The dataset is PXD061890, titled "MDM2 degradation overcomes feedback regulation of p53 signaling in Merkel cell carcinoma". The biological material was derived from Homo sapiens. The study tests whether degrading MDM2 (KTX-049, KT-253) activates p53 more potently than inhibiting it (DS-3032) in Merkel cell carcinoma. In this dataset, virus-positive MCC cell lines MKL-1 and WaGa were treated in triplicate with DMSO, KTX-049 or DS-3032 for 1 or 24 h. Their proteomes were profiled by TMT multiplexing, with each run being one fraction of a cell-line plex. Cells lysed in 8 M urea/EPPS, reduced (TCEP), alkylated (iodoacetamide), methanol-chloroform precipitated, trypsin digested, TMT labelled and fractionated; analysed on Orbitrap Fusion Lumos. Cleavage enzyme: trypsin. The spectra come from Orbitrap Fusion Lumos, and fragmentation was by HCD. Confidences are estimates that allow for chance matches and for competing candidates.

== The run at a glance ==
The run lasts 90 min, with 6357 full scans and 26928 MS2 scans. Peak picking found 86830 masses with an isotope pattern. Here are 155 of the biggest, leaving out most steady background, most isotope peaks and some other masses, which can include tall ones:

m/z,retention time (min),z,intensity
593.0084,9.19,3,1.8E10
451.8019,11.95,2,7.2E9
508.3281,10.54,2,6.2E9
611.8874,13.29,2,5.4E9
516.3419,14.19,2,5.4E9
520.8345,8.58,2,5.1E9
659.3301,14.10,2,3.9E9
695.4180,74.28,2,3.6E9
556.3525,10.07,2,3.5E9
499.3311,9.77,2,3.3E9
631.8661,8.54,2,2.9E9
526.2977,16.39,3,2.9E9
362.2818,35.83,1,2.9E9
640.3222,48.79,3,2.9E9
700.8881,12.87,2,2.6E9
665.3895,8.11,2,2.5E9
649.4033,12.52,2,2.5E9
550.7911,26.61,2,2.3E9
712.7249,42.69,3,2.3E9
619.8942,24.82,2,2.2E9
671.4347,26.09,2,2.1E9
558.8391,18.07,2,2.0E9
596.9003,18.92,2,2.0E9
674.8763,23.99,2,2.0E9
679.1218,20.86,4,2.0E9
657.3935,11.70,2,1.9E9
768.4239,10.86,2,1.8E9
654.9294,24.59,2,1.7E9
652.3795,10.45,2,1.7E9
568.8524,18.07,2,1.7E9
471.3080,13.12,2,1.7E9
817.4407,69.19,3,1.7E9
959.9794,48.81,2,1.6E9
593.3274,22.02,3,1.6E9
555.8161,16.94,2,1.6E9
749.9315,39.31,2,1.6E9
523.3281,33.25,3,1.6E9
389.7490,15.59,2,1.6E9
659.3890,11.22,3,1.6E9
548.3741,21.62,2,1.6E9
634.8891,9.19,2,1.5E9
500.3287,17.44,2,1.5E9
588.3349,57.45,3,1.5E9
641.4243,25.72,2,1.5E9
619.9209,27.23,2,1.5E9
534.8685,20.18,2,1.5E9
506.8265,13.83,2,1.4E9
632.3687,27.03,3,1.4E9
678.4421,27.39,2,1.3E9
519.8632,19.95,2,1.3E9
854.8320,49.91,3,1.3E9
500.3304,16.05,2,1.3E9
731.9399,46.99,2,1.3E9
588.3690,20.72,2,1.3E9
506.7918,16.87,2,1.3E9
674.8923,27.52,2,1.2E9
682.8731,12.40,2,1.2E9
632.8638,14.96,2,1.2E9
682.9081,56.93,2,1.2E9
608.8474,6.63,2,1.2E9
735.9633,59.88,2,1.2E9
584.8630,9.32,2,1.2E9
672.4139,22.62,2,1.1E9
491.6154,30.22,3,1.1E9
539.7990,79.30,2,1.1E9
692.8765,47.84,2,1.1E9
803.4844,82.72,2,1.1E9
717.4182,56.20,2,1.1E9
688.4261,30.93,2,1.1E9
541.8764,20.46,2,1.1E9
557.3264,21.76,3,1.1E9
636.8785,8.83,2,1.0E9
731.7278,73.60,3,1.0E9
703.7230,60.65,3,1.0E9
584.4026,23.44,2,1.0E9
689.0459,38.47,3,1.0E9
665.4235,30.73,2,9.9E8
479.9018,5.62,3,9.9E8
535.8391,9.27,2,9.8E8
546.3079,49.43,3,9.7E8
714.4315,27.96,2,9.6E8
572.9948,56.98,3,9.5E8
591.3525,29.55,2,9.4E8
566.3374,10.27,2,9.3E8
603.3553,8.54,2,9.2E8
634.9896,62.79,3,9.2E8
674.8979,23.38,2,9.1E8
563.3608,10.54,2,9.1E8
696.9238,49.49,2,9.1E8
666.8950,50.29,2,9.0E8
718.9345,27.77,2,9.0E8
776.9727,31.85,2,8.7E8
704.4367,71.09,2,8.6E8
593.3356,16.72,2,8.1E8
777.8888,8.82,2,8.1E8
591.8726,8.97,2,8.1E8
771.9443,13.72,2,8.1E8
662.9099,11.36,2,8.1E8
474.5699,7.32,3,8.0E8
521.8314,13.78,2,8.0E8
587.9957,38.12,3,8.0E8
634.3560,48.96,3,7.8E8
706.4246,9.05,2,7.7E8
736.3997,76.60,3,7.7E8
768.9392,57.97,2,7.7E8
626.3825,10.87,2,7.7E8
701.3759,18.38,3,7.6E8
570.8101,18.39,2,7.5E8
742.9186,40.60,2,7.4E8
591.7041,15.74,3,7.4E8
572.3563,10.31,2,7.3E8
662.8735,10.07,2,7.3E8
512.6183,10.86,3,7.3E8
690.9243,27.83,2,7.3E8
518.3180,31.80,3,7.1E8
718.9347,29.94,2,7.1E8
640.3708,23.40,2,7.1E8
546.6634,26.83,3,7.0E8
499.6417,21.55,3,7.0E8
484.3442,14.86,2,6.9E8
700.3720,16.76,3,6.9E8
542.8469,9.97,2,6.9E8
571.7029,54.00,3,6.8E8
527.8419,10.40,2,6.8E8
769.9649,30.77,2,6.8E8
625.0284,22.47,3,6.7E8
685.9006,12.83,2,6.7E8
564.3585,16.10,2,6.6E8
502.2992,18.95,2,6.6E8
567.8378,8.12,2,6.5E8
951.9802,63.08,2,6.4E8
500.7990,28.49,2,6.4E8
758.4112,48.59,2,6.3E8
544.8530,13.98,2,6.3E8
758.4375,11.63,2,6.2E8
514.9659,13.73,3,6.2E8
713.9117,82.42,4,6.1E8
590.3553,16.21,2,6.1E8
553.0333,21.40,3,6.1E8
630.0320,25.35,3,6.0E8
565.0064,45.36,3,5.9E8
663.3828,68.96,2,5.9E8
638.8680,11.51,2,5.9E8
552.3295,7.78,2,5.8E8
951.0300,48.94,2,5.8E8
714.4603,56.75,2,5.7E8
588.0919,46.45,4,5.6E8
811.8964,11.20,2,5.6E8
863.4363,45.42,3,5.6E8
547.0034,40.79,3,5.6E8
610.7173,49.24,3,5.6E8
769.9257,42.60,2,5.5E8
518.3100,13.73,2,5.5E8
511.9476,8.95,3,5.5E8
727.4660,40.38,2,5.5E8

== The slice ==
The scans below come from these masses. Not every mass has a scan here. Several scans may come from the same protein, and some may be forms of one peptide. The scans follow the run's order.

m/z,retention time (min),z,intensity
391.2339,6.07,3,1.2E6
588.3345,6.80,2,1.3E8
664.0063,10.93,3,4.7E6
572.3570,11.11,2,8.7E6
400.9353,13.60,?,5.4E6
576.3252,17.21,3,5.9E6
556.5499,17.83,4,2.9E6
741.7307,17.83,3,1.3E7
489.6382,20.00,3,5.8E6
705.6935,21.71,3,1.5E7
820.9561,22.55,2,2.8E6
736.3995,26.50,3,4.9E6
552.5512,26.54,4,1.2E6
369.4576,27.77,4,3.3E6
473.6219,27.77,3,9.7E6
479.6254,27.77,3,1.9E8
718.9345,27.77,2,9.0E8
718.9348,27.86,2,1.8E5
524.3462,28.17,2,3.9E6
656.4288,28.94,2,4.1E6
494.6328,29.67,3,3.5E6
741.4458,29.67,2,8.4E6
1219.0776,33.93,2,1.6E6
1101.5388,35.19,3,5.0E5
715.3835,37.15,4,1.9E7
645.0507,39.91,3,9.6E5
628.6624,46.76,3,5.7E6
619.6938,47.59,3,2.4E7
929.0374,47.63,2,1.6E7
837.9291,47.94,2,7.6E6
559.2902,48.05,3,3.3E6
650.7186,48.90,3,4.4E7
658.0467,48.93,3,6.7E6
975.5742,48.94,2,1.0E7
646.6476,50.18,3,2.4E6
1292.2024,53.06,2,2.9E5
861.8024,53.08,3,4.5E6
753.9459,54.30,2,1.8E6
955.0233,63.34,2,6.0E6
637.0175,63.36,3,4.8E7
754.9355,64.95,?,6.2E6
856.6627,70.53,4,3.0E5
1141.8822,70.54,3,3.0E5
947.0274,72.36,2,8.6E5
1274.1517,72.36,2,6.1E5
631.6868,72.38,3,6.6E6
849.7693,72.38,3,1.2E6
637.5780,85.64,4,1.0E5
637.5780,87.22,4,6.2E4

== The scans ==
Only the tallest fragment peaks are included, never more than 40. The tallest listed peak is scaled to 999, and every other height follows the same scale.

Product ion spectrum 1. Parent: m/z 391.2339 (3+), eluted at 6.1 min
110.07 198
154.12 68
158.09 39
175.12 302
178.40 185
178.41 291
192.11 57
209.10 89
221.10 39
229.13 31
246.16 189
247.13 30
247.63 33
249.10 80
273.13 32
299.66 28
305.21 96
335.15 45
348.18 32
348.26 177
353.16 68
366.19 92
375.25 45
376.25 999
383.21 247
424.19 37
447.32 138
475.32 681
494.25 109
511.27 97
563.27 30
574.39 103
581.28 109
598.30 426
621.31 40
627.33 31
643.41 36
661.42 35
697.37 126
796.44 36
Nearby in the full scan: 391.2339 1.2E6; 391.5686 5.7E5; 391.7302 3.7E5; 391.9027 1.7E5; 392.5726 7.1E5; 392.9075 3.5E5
Best candidate: (tmtpro)-AVVSQHAR
Est. probability: 0.99
Not ruled out: -
From: DNA topoisomerase 2-binding protein 1 (TOPBP1, Q92547)
Ions assigned: 110.07 -> immonium H, 158.09 -> y_1-NH3, 175.12 -> y_1, 192.11 -> y_3 2+, 209.10 -> internal HA, 229.13 -> y_2-NH3, 246.16 -> y_2, 247.63 -> y_4-NH3 2+, 299.66 -> y_5 2+, 305.21 -> cleaved tag, 335.15 -> internal SQH-H2O, 348.26 -> a_1, 353.16 -> internal SQH, 366.19 -> y_3-NH3, 376.25 -> b_1, 383.21 -> y_3, 424.19 -> internal SQHA, 447.32 -> a_2, 475.32 -> b_2, 494.25 -> y_4-NH3, 511.27 -> y_4, 574.39 -> b_3, 581.28 -> y_5-NH3, 598.30 -> y_5, 643.41 -> b_4-H2O, 661.42 -> b_4, 697.37 -> y_6, 796.44 -> y_7

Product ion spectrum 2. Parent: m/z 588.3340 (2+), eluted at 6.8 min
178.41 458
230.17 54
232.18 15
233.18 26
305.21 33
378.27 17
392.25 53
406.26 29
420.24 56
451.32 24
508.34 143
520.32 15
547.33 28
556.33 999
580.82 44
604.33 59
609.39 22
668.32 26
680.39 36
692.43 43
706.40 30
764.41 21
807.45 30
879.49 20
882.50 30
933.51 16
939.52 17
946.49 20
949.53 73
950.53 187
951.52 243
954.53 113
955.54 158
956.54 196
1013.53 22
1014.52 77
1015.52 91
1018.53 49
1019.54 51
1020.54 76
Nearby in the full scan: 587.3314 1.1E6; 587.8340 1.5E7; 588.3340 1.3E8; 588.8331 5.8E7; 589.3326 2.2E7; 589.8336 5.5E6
Best candidate: (ac)-AEQLSPGK(tmtpro)
Est. probability: 0.40
Not ruled out: -
From: E3 ubiquitin-protein ligase RNF113A (RNF113A, O15541), if the peptide is right
Ions assigned: 305.21 -> cleaved tag, 451.32 -> y_1, 508.34 -> y_2, 668.32 -> b_6, 692.43 -> y_4

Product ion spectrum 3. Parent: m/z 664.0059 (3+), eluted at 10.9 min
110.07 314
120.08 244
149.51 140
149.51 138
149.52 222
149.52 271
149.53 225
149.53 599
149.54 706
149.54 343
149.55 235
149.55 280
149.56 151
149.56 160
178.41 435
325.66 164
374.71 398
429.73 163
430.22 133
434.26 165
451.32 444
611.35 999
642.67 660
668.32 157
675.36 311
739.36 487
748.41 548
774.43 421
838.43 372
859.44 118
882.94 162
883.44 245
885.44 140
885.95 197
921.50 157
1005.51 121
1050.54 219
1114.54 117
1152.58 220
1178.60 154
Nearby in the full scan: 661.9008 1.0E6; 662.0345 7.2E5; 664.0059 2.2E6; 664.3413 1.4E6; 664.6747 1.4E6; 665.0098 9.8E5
Best candidate: (tmtpro)-ESM(ox)AVFEQHC(cam)K(tmtpro)
Est. probability: 0.99
Not ruled out: -
From: Mitogen-activated protein kinase kinase kinase 7 (MAP3K7, O43318)
Ions assigned: 110.07 -> immonium H, 120.08 -> immonium F, 374.71 -> y_3 2+, 430.22 -> y_4-NH3 2+, 434.26 -> b_1, 451.32 -> y_1, 611.35 -> y_2, 642.67 -> p-CH4SO 3+, 668.32 -> b_3, 675.36 -> b_4-CH4SO, 739.36 -> b_4, 748.41 -> y_3, 774.43 -> b_5-CH4SO, 838.43 -> b_5, 859.44 -> y_4-NH3, 921.50 -> b_6-CH4SO, 1005.51 -> y_5, 1050.54 -> b_7-CH4SO, 1114.54 -> b_7, 1152.58 -> y_6, 1178.60 -> b_8-CH4SO

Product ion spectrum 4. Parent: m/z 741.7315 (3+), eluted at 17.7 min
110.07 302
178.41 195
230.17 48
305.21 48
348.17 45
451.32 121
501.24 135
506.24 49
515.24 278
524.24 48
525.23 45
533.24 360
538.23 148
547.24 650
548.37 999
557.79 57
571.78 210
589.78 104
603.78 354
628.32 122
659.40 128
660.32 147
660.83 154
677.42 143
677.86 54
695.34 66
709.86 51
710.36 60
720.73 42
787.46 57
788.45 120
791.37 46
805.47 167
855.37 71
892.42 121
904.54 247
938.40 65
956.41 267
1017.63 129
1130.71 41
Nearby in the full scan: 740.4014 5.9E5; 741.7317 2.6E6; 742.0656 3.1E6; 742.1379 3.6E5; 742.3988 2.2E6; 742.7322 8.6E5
Best candidate: (tmtpro)-M(ox)NEC(cam)THLIVQEPK(tmtpro)
Est. probability: 0.99
Not ruled out: -
From: DNA topoisomerase 2-binding protein 1 (TOPBP1, Q92547)
Ions assigned: 110.07 -> immonium H, 305.21 -> cleaved tag, 451.32 -> y_1, 538.23 -> b_6-H2O 2+, 547.24 -> b_6 2+, 548.37 -> y_2, 603.78 -> b_7 2+, 659.40 -> y_3-H2O, 660.32 -> b_8 2+, 660.83 -> b_8 2+ isotope, 677.42 -> y_3, 695.34 -> b_3, 709.86 -> b_9 2+, 710.36 -> b_9 2+ isotope, 787.46 -> y_4-H2O, 788.45 -> y_4-NH3, 791.37 -> b_4-CH4SO, 805.47 -> y_4, 855.37 -> b_4, 892.42 -> b_5-CH4SO, 904.54 -> y_5, 938.40 -> b_5-H2O, 956.41 -> b_5, 1017.63 -> y_6, 1130.71 -> y_7

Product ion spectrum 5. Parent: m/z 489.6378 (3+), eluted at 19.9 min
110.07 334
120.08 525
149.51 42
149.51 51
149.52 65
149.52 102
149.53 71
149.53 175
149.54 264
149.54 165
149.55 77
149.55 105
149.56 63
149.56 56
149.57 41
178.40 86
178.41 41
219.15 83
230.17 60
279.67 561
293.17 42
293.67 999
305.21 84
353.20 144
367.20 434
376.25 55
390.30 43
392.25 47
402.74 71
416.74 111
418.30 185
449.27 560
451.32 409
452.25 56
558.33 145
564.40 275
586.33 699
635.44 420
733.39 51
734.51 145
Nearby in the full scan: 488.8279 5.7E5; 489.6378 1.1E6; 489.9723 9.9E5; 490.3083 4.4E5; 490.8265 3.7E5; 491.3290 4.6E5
Best candidate: (tmtpro)-SGHFVALK(tmtpro)
Est. probability: 0.99
Not ruled out: -
From: Cyclin-dependent kinase 4 (CDK4, P11802)
Ions assigned: 110.07 -> immonium H, 120.08 -> immonium F, 293.67 -> b_3 2+, 305.21 -> cleaved tag, 367.20 -> b_4 2+, 392.25 -> b_1, 416.74 -> b_5 2+, 449.27 -> b_2, 451.32 -> y_1, 452.25 -> b_6 2+, 558.33 -> a_3, 564.40 -> y_2, 586.33 -> b_3, 635.44 -> y_3, 733.39 -> b_4, 734.51 -> y_4

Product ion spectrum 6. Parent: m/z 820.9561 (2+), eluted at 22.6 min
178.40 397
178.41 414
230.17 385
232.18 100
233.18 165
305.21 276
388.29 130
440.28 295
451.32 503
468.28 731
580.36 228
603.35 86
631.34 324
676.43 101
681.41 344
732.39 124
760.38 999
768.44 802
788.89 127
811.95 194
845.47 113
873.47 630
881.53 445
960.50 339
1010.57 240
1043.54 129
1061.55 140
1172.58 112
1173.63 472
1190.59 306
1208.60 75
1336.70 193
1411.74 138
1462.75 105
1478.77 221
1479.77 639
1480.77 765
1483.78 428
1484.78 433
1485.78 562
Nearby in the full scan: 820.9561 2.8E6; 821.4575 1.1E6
Best candidate: (tmtpro)-YYEISTEK(tmtpro)
Est. probability: 0.99
Not ruled out: -
From: Coronin-2B (CORO2B, Q9UQ03)
Ions assigned: 305.21 -> cleaved tag, 440.28 -> a_1, 451.32 -> y_1, 468.28 -> b_1, 580.36 -> y_2, 603.35 -> a_2, 631.34 -> b_2, 681.41 -> y_3, 732.39 -> a_3, 760.38 -> b_3, 768.44 -> y_4, 811.95 -> p-H2O 2+, 845.47 -> a_4, 873.47 -> b_4, 881.53 -> y_5, 960.50 -> b_5, 1010.57 -> y_6, 1043.54 -> b_6-H2O, 1061.55 -> b_6, 1172.58 -> b_7-H2O, 1173.63 -> y_7, 1190.59 -> b_7

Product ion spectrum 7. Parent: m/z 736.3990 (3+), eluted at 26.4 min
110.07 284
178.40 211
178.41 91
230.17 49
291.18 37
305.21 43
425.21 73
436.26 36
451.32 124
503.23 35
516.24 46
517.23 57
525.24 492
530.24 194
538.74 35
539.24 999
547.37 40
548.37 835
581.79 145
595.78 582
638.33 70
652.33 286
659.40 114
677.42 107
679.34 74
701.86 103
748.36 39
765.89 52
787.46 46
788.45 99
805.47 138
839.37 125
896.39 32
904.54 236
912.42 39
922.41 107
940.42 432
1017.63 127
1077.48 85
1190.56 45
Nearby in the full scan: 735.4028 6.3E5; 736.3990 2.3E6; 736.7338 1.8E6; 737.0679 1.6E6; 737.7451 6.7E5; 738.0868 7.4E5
Relative to scan 4, the neutral mass is about 16.00 Da lighter. Shared peaks include scan 4's y_1, y_2, y_3, y_4, y_5 and y_6. Moved by the same mass, divided by the ion's charge: that scan's b_3 to 679.34, b_4 to 839.37, b_5 to 940.42, b_6 2+ to 539.24, b_7 2+ to 595.78.
Best candidate: (tmtpro)-MNEC(cam)THLIVQEPK(tmtpro)
Est. probability: 0.99
Not ruled out: -
From: DNA topoisomerase 2-binding protein 1 (TOPBP1, Q92547)
Ions assigned: 110.07 -> immonium H, 305.21 -> cleaved tag, 436.26 -> b_1, 451.32 -> y_1, 530.24 -> b_6-H2O 2+, 539.24 -> b_6 2+, 548.37 -> y_2, 595.78 -> b_7 2+, 652.33 -> b_8 2+, 659.40 -> y_3-H2O, 677.42 -> y_3, 679.34 -> b_3, 701.86 -> b_9 2+, 765.89 -> b_10 2+, 787.46 -> y_4-H2O, 788.45 -> y_4-NH3, 805.47 -> y_4, 839.37 -> b_4, 904.54 -> y_5, 912.42 -> a_5, 922.41 -> b_5-H2O, 940.42 -> b_5, 1017.63 -> y_6, 1077.48 -> b_6, 1190.56 -> b_7

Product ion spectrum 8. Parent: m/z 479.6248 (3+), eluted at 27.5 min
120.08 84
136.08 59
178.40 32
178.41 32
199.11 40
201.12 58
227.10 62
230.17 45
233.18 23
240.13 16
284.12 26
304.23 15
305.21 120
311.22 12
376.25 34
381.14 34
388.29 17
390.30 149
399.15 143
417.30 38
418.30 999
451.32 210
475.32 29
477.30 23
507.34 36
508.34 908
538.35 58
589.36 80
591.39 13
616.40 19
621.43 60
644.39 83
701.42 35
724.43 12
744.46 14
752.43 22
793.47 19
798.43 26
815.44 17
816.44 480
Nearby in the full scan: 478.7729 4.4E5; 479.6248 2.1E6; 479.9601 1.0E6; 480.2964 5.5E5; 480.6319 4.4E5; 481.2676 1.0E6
Best candidate: (tmtpro)-LPEGDLGK(tmtpro)
Est. probability: 0.99
Not ruled out: -
From: Eukaryotic translation initiation factor 5A-1 (EIF5A, P63241) (or a close relative)
Ions assigned: 199.11 -> internal PE-CO, 227.10 -> internal PE, 284.12 -> internal PEG, 305.21 -> cleaved tag, 311.22 -> y_3 2+, 390.30 -> a_1, 399.15 -> internal PEGD, 418.30 -> b_1, 451.32 -> y_1, 508.34 -> y_2, 616.40 -> a_3, 621.43 -> y_3, 644.39 -> b_3, 701.42 -> b_4, 793.47 -> y_5, 798.43 -> b_5-H2O, 816.44 -> b_5

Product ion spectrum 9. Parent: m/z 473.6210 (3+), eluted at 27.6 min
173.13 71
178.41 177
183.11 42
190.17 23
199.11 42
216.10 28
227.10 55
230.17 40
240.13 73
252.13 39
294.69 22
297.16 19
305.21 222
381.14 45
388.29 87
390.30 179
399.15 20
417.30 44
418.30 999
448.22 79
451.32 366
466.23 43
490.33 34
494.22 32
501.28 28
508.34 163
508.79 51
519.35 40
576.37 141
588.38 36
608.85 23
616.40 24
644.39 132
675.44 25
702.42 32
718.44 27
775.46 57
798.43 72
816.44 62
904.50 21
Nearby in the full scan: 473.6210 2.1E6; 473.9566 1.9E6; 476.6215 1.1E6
Against scan 8, this peptide measures about 18.01 Da lighter. Shared peaks include that scan's b_1, b_3, y_1 and y_2. Moved by the same mass: that scan's b_5 to 798.43, y_5 to 775.46.
Best candidate: (tmtpro)-LPEGD(-h2o)LGK(tmtpro)
Est. probability: 0.85
Not ruled out: -
From: Eukaryotic translation initiation factor 5A-1 (EIF5A, P63241) (or a close relative)
Ions assigned: 199.11 -> internal PE-CO, 227.10 -> internal PE, 305.21 -> cleaved tag, 381.14 -> internal PEGD(-h2o), 390.30 -> a_1, 418.30 -> b_1, 451.32 -> y_1, 490.33 -> y_2-H2O, 494.22 -> internal PEGD(-h2o)L, 501.28 -> y_7 2+, 508.34 -> y_2, 616.40 -> a_3, 644.39 -> b_3, 718.44 -> y_4, 775.46 -> y_5, 798.43 -> b_5, 904.50 -> y_6

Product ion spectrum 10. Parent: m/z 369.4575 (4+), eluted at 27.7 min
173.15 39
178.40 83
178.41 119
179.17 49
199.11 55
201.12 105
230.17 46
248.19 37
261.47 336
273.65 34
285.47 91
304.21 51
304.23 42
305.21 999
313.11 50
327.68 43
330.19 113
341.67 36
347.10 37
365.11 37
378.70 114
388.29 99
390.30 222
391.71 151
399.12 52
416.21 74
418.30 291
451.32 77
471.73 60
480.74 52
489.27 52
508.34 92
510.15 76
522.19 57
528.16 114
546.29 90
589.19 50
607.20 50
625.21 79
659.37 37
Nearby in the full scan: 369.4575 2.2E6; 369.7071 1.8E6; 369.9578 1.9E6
Best candidate: not identified

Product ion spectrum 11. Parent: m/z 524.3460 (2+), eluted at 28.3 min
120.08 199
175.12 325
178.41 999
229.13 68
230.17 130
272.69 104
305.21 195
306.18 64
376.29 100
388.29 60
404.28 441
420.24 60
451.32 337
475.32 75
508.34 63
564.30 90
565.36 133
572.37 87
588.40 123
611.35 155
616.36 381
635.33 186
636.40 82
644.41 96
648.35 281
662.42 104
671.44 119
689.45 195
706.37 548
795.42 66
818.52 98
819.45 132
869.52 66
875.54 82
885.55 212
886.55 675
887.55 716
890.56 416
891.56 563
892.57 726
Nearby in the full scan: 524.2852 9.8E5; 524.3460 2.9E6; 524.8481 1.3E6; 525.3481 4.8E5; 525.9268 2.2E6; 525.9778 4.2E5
Best candidate: (tmtpro)-VALTLAR
Est. probability: 0.98
Not ruled out: -
From: E3 SUMO-protein ligase ZNF451 (ZNF451, Q9Y4E5) (or a close relative)
Ions assigned: 175.12 -> y_1, 229.13 -> y_2-NH3, 305.21 -> cleaved tag, 376.29 -> a_1, 404.28 -> b_1, 475.32 -> b_2, 588.40 -> b_3, 644.41 -> y_6, 671.44 -> b_4-H2O, 689.45 -> b_4

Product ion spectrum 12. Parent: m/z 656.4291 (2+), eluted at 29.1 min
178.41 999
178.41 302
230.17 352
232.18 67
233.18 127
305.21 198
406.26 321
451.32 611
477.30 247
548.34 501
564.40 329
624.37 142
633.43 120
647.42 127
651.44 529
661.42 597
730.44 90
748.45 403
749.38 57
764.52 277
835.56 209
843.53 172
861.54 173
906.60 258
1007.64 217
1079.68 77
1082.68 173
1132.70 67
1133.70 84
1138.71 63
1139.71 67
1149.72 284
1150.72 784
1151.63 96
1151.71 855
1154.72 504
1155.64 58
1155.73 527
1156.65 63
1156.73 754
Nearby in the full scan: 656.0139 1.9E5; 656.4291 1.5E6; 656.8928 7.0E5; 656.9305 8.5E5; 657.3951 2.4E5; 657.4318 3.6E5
Best candidate: (tmtpro)-TAALSLK(tmtpro)
Est. probability: 0.99
Not ruled out: -
From: Brefeldin A-inhibited guanine nucleotide-exchange protein 3 (ARFGEF3, Q5TH69)
Ions assigned: 305.21 -> cleaved tag, 406.26 -> b_1, 451.32 -> y_1, 477.30 -> b_2, 548.34 -> b_3, 564.40 -> y_2, 633.43 -> y_3-H2O, 647.42 -> p-H2O 2+, 651.44 -> y_3, 661.42 -> b_4, 730.44 -> b_5-H2O, 748.45 -> b_5, 764.52 -> y_4, 835.56 -> y_5, 843.53 -> b_6-H2O, 861.54 -> b_6, 906.60 -> y_6

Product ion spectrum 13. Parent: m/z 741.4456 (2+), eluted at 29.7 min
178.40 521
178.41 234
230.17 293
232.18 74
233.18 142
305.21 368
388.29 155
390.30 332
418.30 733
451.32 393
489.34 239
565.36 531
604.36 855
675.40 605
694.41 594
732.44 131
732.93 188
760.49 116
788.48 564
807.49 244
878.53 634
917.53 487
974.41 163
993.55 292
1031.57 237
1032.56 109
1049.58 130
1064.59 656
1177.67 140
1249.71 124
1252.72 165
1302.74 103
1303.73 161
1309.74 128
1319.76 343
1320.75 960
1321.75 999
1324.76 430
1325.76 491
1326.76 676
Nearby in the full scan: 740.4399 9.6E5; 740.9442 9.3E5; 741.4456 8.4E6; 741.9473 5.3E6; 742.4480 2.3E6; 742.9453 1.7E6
Best candidate: (tmtpro)-IADAIENK(tmtpro)
Est. probability: 0.99
Not ruled out: -
From: Guanine nucleotide-binding protein-like 3-like protein (GNL3L, Q9NVN8)
Ions assigned: 305.21 -> cleaved tag, 390.30 -> a_1, 418.30 -> b_1, 451.32 -> y_1, 489.34 -> b_2, 565.36 -> y_2, 604.36 -> b_3, 675.40 -> b_4, 694.41 -> y_3, 732.44 -> p-H2O 2+, 732.93 -> p-NH3 2+, 760.49 -> a_5, 788.48 -> b_5, 807.49 -> y_4, 878.53 -> y_5, 917.53 -> b_6, 993.55 -> y_6, 1031.57 -> b_7, 1064.59 -> y_7

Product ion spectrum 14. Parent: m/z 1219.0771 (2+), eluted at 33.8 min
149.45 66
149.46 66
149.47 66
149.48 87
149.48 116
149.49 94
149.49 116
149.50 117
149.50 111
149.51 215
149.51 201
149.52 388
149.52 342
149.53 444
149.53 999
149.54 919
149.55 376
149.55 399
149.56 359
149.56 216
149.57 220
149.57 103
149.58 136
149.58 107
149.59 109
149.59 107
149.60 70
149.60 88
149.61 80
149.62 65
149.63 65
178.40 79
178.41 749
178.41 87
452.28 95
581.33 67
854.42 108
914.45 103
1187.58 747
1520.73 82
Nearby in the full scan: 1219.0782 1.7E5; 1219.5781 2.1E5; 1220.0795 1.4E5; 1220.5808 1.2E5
Best candidate: (tmtpro)-FETGDAGASATFPM(ox)QC(cam)SALR
Est. probability: 0.60
Not ruled out: -
From: Eukaryotic translation initiation factor 5A-1 (EIF5A, P63241) (or a close relative), if the peptide is right
Ions assigned: 452.28 -> b_1, 581.33 -> b_2, 854.42 -> b_5, 914.45 -> y_8-CH4SO

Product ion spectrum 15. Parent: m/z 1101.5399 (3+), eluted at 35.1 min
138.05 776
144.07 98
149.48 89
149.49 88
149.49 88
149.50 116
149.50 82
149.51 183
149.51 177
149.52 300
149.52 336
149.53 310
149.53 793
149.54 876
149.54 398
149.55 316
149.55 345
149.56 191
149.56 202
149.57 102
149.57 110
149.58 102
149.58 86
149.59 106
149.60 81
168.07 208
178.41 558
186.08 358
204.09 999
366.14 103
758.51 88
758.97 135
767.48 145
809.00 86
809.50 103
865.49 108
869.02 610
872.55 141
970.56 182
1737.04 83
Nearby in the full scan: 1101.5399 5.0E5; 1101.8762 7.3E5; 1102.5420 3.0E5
Best candidate: (tmtpro)-LLNINPNK(tmtpro) with an N-glycan of about 1769 Da, composition not settled
Est. probability: 0.90
Not ruled out: -
From: Lysosome-associated membrane glycoprotein 1 (LAMP1, P11279)
Ions assigned: 138.05 -> HexNAc fragment, 144.07 -> HexNAc fragment, 168.07 -> HexNAc-2H2O, 186.08 -> HexNAc-H2O, 204.09 -> HexNAc, 366.14 -> HexHexNAc, 758.51 -> b_4, 767.48 -> Y0 2+, 869.02 -> Y1 2+, 872.55 -> b_5, 970.56 -> Y2 2+, 1737.04 -> Y1

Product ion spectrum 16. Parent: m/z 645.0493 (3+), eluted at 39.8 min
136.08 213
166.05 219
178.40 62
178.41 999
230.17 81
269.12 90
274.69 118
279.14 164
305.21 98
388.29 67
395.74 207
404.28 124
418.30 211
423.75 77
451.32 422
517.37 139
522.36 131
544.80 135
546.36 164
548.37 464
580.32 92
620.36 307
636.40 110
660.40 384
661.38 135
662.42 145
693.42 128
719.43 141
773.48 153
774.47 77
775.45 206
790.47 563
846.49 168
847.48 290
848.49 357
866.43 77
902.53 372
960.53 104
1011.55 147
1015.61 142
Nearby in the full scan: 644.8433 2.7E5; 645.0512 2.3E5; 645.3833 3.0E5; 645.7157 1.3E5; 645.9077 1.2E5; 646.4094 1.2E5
Best candidate: (tmtpro)-LQNLQ(deam)LQPGNAK(tmtpro)
Est. probability: 0.70
Not ruled out: (tmtpro)-LQN(deam)LQLQPGNAK(tmtpro) 0.30
From: Sterol carrier protein 2 (SCP2, P22307)
Ions assigned (top candidate): 269.12 -> internal PGN, 305.21 -> cleaved tag, 395.74 -> y_5 2+, 418.30 -> b_1, 451.32 -> y_1, 522.36 -> y_2, 546.36 -> b_2, 636.40 -> y_3, 660.40 -> b_3, 693.42 -> y_4, 773.48 -> b_4, 790.47 -> y_5, 902.53 -> b_5, 1015.61 -> b_6

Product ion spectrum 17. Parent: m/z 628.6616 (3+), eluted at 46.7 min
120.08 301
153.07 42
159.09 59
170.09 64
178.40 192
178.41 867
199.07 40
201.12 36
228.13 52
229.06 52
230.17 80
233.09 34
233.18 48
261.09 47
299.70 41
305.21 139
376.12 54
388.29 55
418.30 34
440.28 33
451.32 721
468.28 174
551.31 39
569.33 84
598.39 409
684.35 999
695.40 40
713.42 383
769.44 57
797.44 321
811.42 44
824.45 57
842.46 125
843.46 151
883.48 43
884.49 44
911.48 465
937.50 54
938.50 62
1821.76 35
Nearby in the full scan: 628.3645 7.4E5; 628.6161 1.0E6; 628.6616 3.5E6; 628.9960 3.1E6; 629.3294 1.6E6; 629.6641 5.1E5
Best candidate: (tmtpro)-YTDINMEDFK(tmtpro)
Est. probability: 0.99
Not ruled out: -
From: DNA topoisomerase 2-binding protein 1 (TOPBP1, Q92547)
Ions assigned: 120.08 -> immonium F, 228.13 -> internal IN, 233.09 -> internal ME-CO, 261.09 -> internal ME, 299.70 -> y_2 2+, 305.21 -> cleaved tag, 376.12 -> internal MED, 440.28 -> a_1, 451.32 -> y_1, 468.28 -> b_1, 551.31 -> b_2-H2O, 569.33 -> b_2, 598.39 -> y_2, 684.35 -> b_3, 695.40 -> y_3-H2O, 713.42 -> y_3, 769.44 -> a_4, 797.44 -> b_4, 824.45 -> y_4-H2O, 842.46 -> y_4, 883.48 -> a_5, 884.49 -> a_5 isotope, 911.48 -> b_5

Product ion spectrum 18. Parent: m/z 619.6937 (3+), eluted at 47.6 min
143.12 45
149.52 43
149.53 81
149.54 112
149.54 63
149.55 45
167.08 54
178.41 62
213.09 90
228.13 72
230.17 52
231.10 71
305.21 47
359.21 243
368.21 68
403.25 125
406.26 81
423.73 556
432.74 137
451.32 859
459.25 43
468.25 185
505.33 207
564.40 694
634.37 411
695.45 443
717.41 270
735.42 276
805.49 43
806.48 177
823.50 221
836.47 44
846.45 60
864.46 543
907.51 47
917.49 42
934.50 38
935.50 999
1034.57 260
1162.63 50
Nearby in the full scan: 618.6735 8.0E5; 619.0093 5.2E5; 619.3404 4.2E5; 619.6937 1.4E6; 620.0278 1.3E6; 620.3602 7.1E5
Best candidate: (tmtpro)-TVETEAVQMLK(tmtpro)
Est. probability: 0.99
Not ruled out: -
From: Serine/threonine-protein phosphatase 2A 56 kDa regulatory subunit delta isoform (PPP2R5D, Q14738)
Ions assigned: 213.09 -> internal ET-H2O, 228.13 -> internal VQ, 231.10 -> internal ET, 305.21 -> cleaved tag, 406.26 -> b_1, 451.32 -> y_1, 505.33 -> b_2, 564.40 -> y_2, 634.37 -> b_3, 695.45 -> y_3, 717.41 -> b_4-H2O, 735.42 -> b_4, 805.49 -> y_4-H2O, 806.48 -> y_4-NH3, 823.50 -> y_4, 836.47 -> a_5, 846.45 -> b_5-H2O, 864.46 -> b_5, 907.51 -> a_6, 917.49 -> b_6-H2O, 935.50 -> b_6, 1034.57 -> b_7, 1162.63 -> b_8

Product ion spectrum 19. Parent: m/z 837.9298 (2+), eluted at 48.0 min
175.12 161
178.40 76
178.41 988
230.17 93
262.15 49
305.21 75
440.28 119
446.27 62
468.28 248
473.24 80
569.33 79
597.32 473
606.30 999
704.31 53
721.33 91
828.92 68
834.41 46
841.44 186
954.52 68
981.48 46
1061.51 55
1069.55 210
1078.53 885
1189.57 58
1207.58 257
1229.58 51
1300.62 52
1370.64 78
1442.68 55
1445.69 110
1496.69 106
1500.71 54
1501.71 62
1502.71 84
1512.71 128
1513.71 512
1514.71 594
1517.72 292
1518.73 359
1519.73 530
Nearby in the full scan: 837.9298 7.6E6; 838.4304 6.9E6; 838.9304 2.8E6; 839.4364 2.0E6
Best candidate: (tmtpro)-YEPFLDC(cam)ALSR
Est. probability: 0.99
Not ruled out: -
From: Phosphatidylinositol 4,5-bisphosphate 3-kinase catalytic subunit beta isoform (PIK3CB, P42338)
Ions assigned: 175.12 -> y_1, 262.15 -> y_2, 305.21 -> cleaved tag, 440.28 -> a_1, 446.27 -> y_4, 468.28 -> b_1, 473.24 -> internal PFLD, 569.33 -> a_2, 597.32 -> b_2, 606.30 -> y_5, 704.31 -> y_6-NH3, 721.33 -> y_6, 828.92 -> p-H2O 2+, 834.41 -> y_7, 841.44 -> b_4, 954.52 -> b_5, 981.48 -> y_8, 1061.51 -> y_9-NH3, 1069.55 -> b_6, 1078.53 -> y_9, 1189.57 -> y_10-H2O, 1207.58 -> y_10, 1229.58 -> b_7, 1300.62 -> b_8

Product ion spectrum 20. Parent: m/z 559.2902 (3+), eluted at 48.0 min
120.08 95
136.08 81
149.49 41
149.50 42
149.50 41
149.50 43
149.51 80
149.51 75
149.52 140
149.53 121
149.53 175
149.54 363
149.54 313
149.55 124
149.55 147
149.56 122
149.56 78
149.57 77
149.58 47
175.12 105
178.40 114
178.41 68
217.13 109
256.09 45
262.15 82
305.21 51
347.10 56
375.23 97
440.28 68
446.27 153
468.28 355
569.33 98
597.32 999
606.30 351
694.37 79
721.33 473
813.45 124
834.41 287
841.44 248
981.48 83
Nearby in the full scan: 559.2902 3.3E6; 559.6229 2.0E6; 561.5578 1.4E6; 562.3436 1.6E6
Best candidate: (tmtpro)-YEPFLDC(cam)ALSR picked at isotope +1
Est. probability: 0.99
Not ruled out: -
From: Phosphatidylinositol 4,5-bisphosphate 3-kinase catalytic subunit beta isoform (PIK3CB, P42338)
Ions assigned: 120.08 -> immonium F, 136.08 -> immonium Y, 175.12 -> y_1, 262.15 -> y_2, 305.21 -> cleaved tag, 347.10 -> internal DC(cam)A, 375.23 -> y_3, 440.28 -> a_1, 446.27 -> y_4, 468.28 -> b_1, 569.33 -> a_2, 597.32 -> b_2, 606.30 -> y_5, 694.37 -> b_3, 721.33 -> y_6, 813.45 -> a_4, 834.41 -> y_7, 841.44 -> b_4, 981.48 -> y_8

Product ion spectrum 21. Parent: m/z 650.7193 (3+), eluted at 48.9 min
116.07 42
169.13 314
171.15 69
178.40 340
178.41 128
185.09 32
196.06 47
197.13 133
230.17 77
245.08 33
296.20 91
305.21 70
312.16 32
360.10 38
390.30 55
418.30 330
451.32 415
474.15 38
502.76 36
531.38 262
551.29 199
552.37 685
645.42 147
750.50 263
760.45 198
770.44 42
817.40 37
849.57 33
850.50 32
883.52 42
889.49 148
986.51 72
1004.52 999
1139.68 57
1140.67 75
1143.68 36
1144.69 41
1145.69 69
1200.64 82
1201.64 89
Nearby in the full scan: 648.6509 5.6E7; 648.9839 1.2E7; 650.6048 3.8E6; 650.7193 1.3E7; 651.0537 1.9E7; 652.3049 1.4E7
Best candidate: (tmtpro)-LLNDEDPVVVTK(tmtpro)
Est. probability: 0.99
Not ruled out: -
From: Junction plakoglobin (JUP, P14923)
Ions assigned: 169.13 -> internal PV-CO, 197.13 -> internal PV, 245.08 -> internal DE, 296.20 -> internal PVV, 305.21 -> cleaved tag, 312.16 -> internal DPV, 360.10 -> internal DED, 390.30 -> a_1, 418.30 -> b_1, 451.32 -> y_1, 474.15 -> internal NDED, 531.38 -> b_2, 552.37 -> y_2, 645.42 -> b_3, 750.50 -> y_4, 760.45 -> b_4, 849.57 -> y_5, 889.49 -> b_5, 986.51 -> b_6-H2O, 1004.52 -> b_6, 1200.64 -> b_8, 1201.64 -> b_8 isotope

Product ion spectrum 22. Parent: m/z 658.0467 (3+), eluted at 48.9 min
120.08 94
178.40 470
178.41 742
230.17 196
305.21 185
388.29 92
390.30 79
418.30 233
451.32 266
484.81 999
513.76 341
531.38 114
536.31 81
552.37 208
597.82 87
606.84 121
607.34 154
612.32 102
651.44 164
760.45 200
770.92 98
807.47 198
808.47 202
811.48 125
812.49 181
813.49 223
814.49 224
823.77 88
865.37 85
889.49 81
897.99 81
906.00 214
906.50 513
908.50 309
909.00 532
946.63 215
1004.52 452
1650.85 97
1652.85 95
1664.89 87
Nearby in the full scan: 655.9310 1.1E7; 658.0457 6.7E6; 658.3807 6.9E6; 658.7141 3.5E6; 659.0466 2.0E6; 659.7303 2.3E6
Compared with scan 21, the neutral mass is about 21.98 Da heavier. Recurring here: that scan's b_1, b_2, b_4, b_5, y_1 and y_2.
Best candidate: (tmtpro)-LLNDEDPVVVTK(tmtpro), carrying a sodium ion in place of a proton (+21.982 Da) at an undetermined site
Est. probability: 0.90
Not ruled out: -
From: Junction plakoglobin (JUP, P14923)
Ions assigned: 305.21 -> cleaved tag, 390.30 -> a_1, 418.30 -> b_1, 451.32 -> y_1, 531.38 -> b_2, 552.37 -> y_2, 606.84 -> y_8 2+, 607.34 -> y_8 2+ isotope, 651.44 -> y_3, 760.45 -> b_4, 889.49 -> b_5, 946.63 -> y_6

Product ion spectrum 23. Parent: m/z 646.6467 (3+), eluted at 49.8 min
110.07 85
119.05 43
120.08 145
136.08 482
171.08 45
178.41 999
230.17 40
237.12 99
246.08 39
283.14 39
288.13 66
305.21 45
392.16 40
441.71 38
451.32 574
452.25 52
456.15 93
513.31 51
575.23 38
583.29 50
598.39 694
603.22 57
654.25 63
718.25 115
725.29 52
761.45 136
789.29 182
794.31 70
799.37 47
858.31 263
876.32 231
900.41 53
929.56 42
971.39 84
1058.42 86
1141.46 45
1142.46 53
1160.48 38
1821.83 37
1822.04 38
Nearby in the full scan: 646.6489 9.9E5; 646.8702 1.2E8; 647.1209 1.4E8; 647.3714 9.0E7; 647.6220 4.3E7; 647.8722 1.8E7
Best candidate: (ac)-M(ox)EHFDASLSTYFK(tmtpro)
Est. probability: 0.99
Not ruled out: -
From: Very long chain fatty acid elongase 5 (ELOVL5, Q9NYP7)
Ions assigned: 110.07 -> immonium H, 120.08 -> immonium F, 136.08 -> immonium Y, 305.21 -> cleaved tag, 392.16 -> b_3-CH4SO, 451.32 -> y_1, 456.15 -> b_3, 575.23 -> a_4, 598.39 -> y_2, 603.22 -> b_4, 654.25 -> b_5-CH4SO, 718.25 -> b_5, 725.29 -> b_6-CH4SO, 761.45 -> y_3, 789.29 -> b_6, 858.31 -> b_7-H2O, 876.32 -> b_7, 971.39 -> b_8-H2O, 1058.42 -> b_9-H2O

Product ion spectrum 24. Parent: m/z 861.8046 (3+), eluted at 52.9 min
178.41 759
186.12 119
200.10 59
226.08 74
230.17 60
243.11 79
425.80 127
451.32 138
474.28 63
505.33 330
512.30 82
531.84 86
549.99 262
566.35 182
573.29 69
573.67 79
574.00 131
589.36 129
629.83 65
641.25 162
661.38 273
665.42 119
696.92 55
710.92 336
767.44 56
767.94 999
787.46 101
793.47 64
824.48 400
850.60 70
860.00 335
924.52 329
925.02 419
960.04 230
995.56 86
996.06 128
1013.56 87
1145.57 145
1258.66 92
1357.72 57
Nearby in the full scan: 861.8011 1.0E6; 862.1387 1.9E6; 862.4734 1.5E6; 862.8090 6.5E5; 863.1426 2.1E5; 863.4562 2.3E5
Best candidate: (tmtpro)-LK(tmtpro)PDDSGVNIAEAAAQNVY
Est. probability: 0.99
Not ruled out: -
From: DNA topoisomerase 2-binding protein 1 (TOPBP1, Q92547)
Ions assigned: 200.10 -> internal AQ, 243.11 -> internal QN, 425.80 -> b_2 2+, 531.84 -> b_4 2+, 589.36 -> b_5 2+, 661.38 -> b_7 2+, 710.92 -> b_8 2+, 767.94 -> b_9 2+, 824.48 -> b_10 2+, 850.60 -> b_2, 860.00 -> b_11 2+, 924.52 -> b_12 2+, 925.02 -> b_12 2+ isotope, 960.04 -> b_13 2+, 995.56 -> b_14 2+, 996.06 -> b_14 2+ isotope

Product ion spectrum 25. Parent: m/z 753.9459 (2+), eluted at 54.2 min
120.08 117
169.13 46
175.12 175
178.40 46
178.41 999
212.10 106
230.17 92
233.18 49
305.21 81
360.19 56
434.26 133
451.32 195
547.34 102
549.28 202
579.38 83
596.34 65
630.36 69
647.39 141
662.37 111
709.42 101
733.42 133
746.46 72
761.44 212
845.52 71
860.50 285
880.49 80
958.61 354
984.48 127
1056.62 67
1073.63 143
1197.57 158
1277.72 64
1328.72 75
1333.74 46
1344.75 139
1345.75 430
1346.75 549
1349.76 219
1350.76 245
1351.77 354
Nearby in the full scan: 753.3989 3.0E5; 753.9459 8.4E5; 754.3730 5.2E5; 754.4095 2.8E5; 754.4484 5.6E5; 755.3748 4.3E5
Best candidate: (tmtpro)-EDIVVPVYLR
Est. probability: 0.99
Not ruled out: -
From: Ubiquitin carboxyl-terminal hydrolase 11 (USP11, P51784)
Ions assigned: 175.12 -> y_1, 305.21 -> cleaved tag, 360.19 -> internal PVY, 434.26 -> b_1, 549.28 -> b_2, 630.36 -> y_5-NH3, 647.39 -> y_5, 662.37 -> b_3, 746.46 -> y_6, 761.44 -> b_4, 845.52 -> y_7, 860.50 -> b_5, 958.61 -> y_8, 1056.62 -> b_7, 1073.63 -> y_9

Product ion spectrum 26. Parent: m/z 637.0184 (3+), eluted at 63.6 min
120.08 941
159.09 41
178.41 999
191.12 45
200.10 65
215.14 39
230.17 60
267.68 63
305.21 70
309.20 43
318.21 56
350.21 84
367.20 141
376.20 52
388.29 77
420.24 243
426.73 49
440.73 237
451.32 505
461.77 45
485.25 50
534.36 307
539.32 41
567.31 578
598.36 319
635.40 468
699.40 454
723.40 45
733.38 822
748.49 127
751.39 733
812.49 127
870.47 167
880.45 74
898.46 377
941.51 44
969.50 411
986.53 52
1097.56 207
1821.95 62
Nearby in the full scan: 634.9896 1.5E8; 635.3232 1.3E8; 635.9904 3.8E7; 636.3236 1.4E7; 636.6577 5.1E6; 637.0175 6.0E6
Best candidate: (tmtpro)-DFPSFAQLTM(ox)K(tmtpro)
Est. probability: 0.99
Not ruled out: -
From: Diphosphomevalonate decarboxylase (MVD, P53602)
Ions assigned: 120.08 -> immonium F, 200.10 -> internal AQ, 215.14 -> internal LT, 305.21 -> cleaved tag, 318.21 -> y_3-CH4SO 2+, 350.21 -> y_3 2+, 420.24 -> b_1, 451.32 -> y_1, 461.77 -> y_5-H2O 2+, 534.36 -> y_2-CH4SO, 539.32 -> a_2, 567.31 -> b_2, 598.36 -> y_2, 635.40 -> y_3-CH4SO, 699.40 -> y_3, 723.40 -> a_4, 733.38 -> b_4-H2O, 748.49 -> y_4-CH4SO, 751.39 -> b_4, 812.49 -> y_4, 870.47 -> a_5, 880.45 -> b_5-H2O, 898.46 -> b_5, 941.51 -> a_6, 969.50 -> b_6, 1097.56 -> b_7

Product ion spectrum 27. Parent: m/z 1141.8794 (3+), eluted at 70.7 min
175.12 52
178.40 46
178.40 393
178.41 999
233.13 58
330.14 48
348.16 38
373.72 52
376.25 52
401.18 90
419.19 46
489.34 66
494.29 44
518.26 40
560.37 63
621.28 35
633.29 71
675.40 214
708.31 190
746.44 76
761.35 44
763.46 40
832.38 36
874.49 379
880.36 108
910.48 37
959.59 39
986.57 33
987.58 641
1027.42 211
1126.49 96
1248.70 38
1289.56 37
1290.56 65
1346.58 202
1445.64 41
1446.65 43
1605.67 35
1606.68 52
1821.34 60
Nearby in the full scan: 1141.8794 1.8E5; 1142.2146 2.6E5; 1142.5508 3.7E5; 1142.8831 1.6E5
Best candidate: (tmtpro)-ALADAQIPYSAVDQAC(cam)VGYVFGDSTC(cam)GQR
Est. probability: 0.99
Not ruled out: -
From: Sterol carrier protein 2 (SCP2, P22307)
Ions assigned: 175.12 -> y_1, 330.14 -> internal PYS-H2O, 348.16 -> internal PYS, 376.25 -> b_1, 419.19 -> internal PYSA, 489.34 -> b_2, 518.26 -> internal PYSAV, 560.37 -> b_3, 621.28 -> y_5, 633.29 -> internal PYSAVD, 675.40 -> b_4, 708.31 -> y_6, 746.44 -> b_5, 874.49 -> b_6, 880.36 -> y_8, 959.59 -> a_7, 987.58 -> b_7, 1027.42 -> y_9, 1126.49 -> y_10, 1289.56 -> y_11, 1346.58 -> y_12, 1445.64 -> y_13, 1446.65 -> y_13 isotope, 1605.67 -> y_14, 1606.68 -> y_14 isotope

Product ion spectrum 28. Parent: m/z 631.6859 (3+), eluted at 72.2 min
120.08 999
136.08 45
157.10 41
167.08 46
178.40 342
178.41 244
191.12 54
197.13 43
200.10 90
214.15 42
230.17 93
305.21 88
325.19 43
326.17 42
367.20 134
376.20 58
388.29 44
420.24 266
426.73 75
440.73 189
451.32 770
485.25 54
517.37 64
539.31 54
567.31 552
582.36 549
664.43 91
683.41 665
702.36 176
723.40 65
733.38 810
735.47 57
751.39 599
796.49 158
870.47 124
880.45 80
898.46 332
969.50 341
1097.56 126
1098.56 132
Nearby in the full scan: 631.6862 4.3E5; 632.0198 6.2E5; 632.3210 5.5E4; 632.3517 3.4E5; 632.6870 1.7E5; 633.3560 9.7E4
Relative to scan 26, this peptide measures about 16.00 Da lighter. The peaks in common include that scan's b_1, b_2, b_4, b_5, b_6, b_7 and y_1. Shifted by that mass: that scan's y_2 to 582.36, y_3 to 683.41, y_4 to 796.49.
Best candidate: (tmtpro)-DFPSFAQLTMK(tmtpro)
Est. probability: 0.99
Not ruled out: -
From: Diphosphomevalonate decarboxylase (MVD, P53602)
Ions assigned: 120.08 -> immonium F, 200.10 -> internal AQ, 305.21 -> cleaved tag, 420.24 -> b_1, 451.32 -> y_1, 539.31 -> a_2, 567.31 -> b_2, 582.36 -> y_2, 683.41 -> y_3, 723.40 -> a_4, 733.38 -> b_4-H2O, 751.39 -> b_4, 796.49 -> y_4, 870.47 -> a_5, 880.45 -> b_5-H2O, 898.46 -> b_5, 969.50 -> b_6, 1097.56 -> b_7, 1098.56 -> b_7 isotope

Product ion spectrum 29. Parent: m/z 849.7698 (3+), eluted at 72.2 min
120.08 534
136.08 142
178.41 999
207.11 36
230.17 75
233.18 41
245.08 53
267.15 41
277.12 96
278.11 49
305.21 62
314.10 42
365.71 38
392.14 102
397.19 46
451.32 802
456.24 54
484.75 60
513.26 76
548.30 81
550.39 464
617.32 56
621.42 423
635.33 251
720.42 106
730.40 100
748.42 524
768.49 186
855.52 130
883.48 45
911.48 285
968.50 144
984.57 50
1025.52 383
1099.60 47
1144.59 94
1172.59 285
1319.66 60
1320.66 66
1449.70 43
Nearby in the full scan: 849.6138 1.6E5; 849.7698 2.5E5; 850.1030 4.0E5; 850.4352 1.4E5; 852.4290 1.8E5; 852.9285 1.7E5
Best candidate: (tmtpro)-GGESIYGGFFEDESFAVK(tmtpro)
Est. probability: 0.99
Not ruled out: -
From: Peptidyl-prolyl cis-trans isomerase G (PPIG, Q13427)
Ions assigned: 120.08 -> immonium F, 136.08 -> immonium Y, 245.08 -> internal ED, 277.12 -> internal FE, 278.11 -> internal YGG, 305.21 -> cleaved tag, 392.14 -> internal FED, 451.32 -> y_1, 548.30 -> b_3, 550.39 -> y_2, 617.32 -> b_4-H2O, 621.42 -> y_3, 635.33 -> b_4, 720.42 -> a_5, 730.40 -> b_5-H2O, 748.42 -> b_5, 768.49 -> y_4, 855.52 -> y_5, 883.48 -> a_6, 911.48 -> b_6, 968.50 -> b_7, 984.57 -> y_6, 1025.52 -> b_8, 1099.60 -> y_7, 1144.59 -> a_9, 1172.59 -> b_9, 1319.66 -> b_10, 1320.66 -> b_10 isotope

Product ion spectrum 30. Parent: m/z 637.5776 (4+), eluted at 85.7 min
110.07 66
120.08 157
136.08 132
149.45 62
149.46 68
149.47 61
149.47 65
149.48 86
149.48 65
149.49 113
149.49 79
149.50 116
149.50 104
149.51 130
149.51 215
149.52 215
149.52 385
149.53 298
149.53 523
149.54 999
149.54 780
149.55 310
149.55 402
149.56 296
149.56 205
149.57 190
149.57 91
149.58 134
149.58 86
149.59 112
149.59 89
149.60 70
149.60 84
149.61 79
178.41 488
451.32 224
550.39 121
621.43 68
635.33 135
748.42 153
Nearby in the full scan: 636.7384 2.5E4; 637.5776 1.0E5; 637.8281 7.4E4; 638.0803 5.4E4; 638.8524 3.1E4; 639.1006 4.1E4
The same neutral mass as scan 29, at another charge, but 13 min later. The peaks in common include scan 29's b_4, b_5, y_1, y_2 and y_3.
Best candidate: (tmtpro)-GGESIYGGFFEDESFAVK(tmtpro)
Est. probability: 0.90
Not ruled out: -
From: Peptidyl-prolyl cis-trans isomerase G (PPIG, Q13427)
Ions assigned: 120.08 -> immonium F, 136.08 -> immonium Y, 451.32 -> y_1, 550.39 -> y_2, 621.43 -> y_3, 635.33 -> b_4, 748.42 -> b_5

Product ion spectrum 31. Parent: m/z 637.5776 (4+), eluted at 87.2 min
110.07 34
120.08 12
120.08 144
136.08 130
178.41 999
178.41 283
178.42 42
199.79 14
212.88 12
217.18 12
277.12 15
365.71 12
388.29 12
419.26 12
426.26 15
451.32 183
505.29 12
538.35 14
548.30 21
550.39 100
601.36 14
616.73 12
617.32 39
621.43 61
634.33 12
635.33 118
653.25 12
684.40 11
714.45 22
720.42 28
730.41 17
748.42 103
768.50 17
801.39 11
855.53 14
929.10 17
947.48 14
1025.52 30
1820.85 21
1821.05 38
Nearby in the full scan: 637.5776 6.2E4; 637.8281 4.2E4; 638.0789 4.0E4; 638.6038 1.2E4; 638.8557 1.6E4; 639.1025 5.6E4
The same precursor as scan 30, but 2 min later. Shared peaks include that scan's b_4, b_5, y_1, y_2 and y_3.
Best candidate: (tmtpro)-GGESIYGGFFEDESFAVK(tmtpro)
Est. probability: 0.99
Not ruled out: -
From: Peptidyl-prolyl cis-trans isomerase G (PPIG, Q13427)
Ions assigned: 120.08 -> immonium F, 136.08 -> immonium Y, 419.26 -> b_2, 451.32 -> y_1, 548.30 -> b_3, 550.39 -> y_2, 617.32 -> b_4-H2O, 621.43 -> y_3, 635.33 -> b_4, 720.42 -> a_5, 730.41 -> b_5-H2O, 748.42 -> b_5, 768.50 -> y_4, 855.53 -> y_5, 1025.52 -> b_8

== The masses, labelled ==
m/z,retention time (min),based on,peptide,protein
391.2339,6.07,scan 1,(tmtpro)-AVVSQHAR,TOPBP1
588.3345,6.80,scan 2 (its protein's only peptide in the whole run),(ac)-AEQLSPGK(tmtpro) (only a guess),"RNF113A, if the peptide is right (rests on one peptide)"
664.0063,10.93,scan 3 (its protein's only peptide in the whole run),(tmtpro)-ESM(ox)AVFEQHC(cam)K(tmtpro),MAP3K7 (rests on one peptide)
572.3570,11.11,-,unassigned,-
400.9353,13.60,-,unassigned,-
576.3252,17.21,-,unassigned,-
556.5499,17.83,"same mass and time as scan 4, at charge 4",(tmtpro)-M(ox)NEC(cam)THLIVQEPK(tmtpro),TOPBP1
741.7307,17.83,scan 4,(tmtpro)-M(ox)NEC(cam)THLIVQEPK(tmtpro),TOPBP1
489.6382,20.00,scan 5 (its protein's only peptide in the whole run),(tmtpro)-SGHFVALK(tmtpro),CDK4 (rests on one peptide)
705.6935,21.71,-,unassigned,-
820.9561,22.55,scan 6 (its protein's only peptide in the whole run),(tmtpro)-YYEISTEK(tmtpro),CORO2B (rests on one peptide)
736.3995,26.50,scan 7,(tmtpro)-MNEC(cam)THLIVQEPK(tmtpro),TOPBP1
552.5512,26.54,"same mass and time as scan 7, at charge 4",(tmtpro)-MNEC(cam)THLIVQEPK(tmtpro),TOPBP1
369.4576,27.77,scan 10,unassigned,-
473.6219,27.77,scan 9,(tmtpro)-LPEGD(-h2o)LGK(tmtpro),EIF5A (or a close relative)
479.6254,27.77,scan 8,(tmtpro)-LPEGDLGK(tmtpro),EIF5A (or a close relative)
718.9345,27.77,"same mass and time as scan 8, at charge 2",(tmtpro)-LPEGDLGK(tmtpro),EIF5A (or a close relative)
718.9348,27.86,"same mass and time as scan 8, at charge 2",(tmtpro)-LPEGDLGK(tmtpro),EIF5A (or a close relative)
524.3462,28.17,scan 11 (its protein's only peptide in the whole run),(tmtpro)-VALTLAR,ZNF451 (or a close relative) (rests on one peptide)
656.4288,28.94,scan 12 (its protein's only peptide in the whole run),(tmtpro)-TAALSLK(tmtpro),ARFGEF3 (rests on one peptide)
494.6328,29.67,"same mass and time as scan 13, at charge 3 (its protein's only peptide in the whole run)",(tmtpro)-IADAIENK(tmtpro),GNL3L (rests on one peptide)
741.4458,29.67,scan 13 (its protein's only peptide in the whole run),(tmtpro)-IADAIENK(tmtpro),GNL3L (rests on one peptide)
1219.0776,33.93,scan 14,(tmtpro)-FETGDAGASATFPM(ox)QC(cam)SALR (uncertain),"EIF5A (or a close relative), if the peptide is right"
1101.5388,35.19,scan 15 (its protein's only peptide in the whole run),(tmtpro)-LLNINPNK(tmtpro) carrying about 1769 Da of N-glycan of unsettled composition,LAMP1 (rests on one peptide)
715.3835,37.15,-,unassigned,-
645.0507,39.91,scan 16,(tmtpro)-LQNLQ(deam)LQPGNAK(tmtpro) (site uncertain),SCP2
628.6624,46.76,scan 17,(tmtpro)-YTDINMEDFK(tmtpro),TOPBP1
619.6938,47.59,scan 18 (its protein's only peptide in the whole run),(tmtpro)-TVETEAVQMLK(tmtpro),PPP2R5D (rests on one peptide)
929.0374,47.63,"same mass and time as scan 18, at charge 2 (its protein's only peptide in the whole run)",(tmtpro)-TVETEAVQMLK(tmtpro),PPP2R5D (rests on one peptide)
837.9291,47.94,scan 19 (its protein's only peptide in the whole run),(tmtpro)-YEPFLDC(cam)ALSR,PIK3CB (rests on one peptide)
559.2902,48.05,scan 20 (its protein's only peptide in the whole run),(tmtpro)-YEPFLDC(cam)ALSR picked at isotope +1,PIK3CB (rests on one peptide)
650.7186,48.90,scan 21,(tmtpro)-LLNDEDPVVVTK(tmtpro),JUP
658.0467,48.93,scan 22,"(tmtpro)-LLNDEDPVVVTK(tmtpro) plus a sodium ion in place of a proton (+21.982 Da), site not determined",JUP
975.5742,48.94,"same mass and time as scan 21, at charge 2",(tmtpro)-LLNDEDPVVVTK(tmtpro),JUP
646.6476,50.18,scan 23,(ac)-M(ox)EHFDASLSTYFK(tmtpro),ELOVL5
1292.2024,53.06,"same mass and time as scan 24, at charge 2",(tmtpro)-LK(tmtpro)PDDSGVNIAEAAAQNVY,TOPBP1
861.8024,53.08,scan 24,(tmtpro)-LK(tmtpro)PDDSGVNIAEAAAQNVY,TOPBP1
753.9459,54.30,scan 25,(tmtpro)-EDIVVPVYLR,USP11
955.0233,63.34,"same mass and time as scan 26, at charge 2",(tmtpro)-DFPSFAQLTM(ox)K(tmtpro),MVD
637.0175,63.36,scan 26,(tmtpro)-DFPSFAQLTM(ox)K(tmtpro),MVD
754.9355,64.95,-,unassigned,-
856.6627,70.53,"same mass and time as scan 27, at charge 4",(tmtpro)-ALADAQIPYSAVDQAC(cam)VGYVFGDSTC(cam)GQR,SCP2
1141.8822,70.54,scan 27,(tmtpro)-ALADAQIPYSAVDQAC(cam)VGYVFGDSTC(cam)GQR,SCP2
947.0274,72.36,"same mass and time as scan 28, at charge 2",(tmtpro)-DFPSFAQLTMK(tmtpro),MVD
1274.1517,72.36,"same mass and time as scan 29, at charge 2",(tmtpro)-GGESIYGGFFEDESFAVK(tmtpro),PPIG
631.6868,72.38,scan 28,(tmtpro)-DFPSFAQLTMK(tmtpro),MVD
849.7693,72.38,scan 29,(tmtpro)-GGESIYGGFFEDESFAVK(tmtpro),PPIG
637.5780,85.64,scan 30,(tmtpro)-GGESIYGGFFEDESFAVK(tmtpro),PPIG
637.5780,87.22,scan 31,(tmtpro)-GGESIYGGFFEDESFAVK(tmtpro),PPIG

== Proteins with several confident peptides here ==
- Scans 1, 4, 7, 17 and 24: 4 peptides of DNA topoisomerase 2-binding protein 1 (TOPBP1, Q92547). These scans cover residues 187-196, 235-247, 793-800 and 1444-1462 of its 1522 residues.
- Scans 16 and 27: 2 peptides of Sterol carrier protein 2 (SCP2, P22307). These scans cover residues 46-74 and 535-546 of its 547 residues.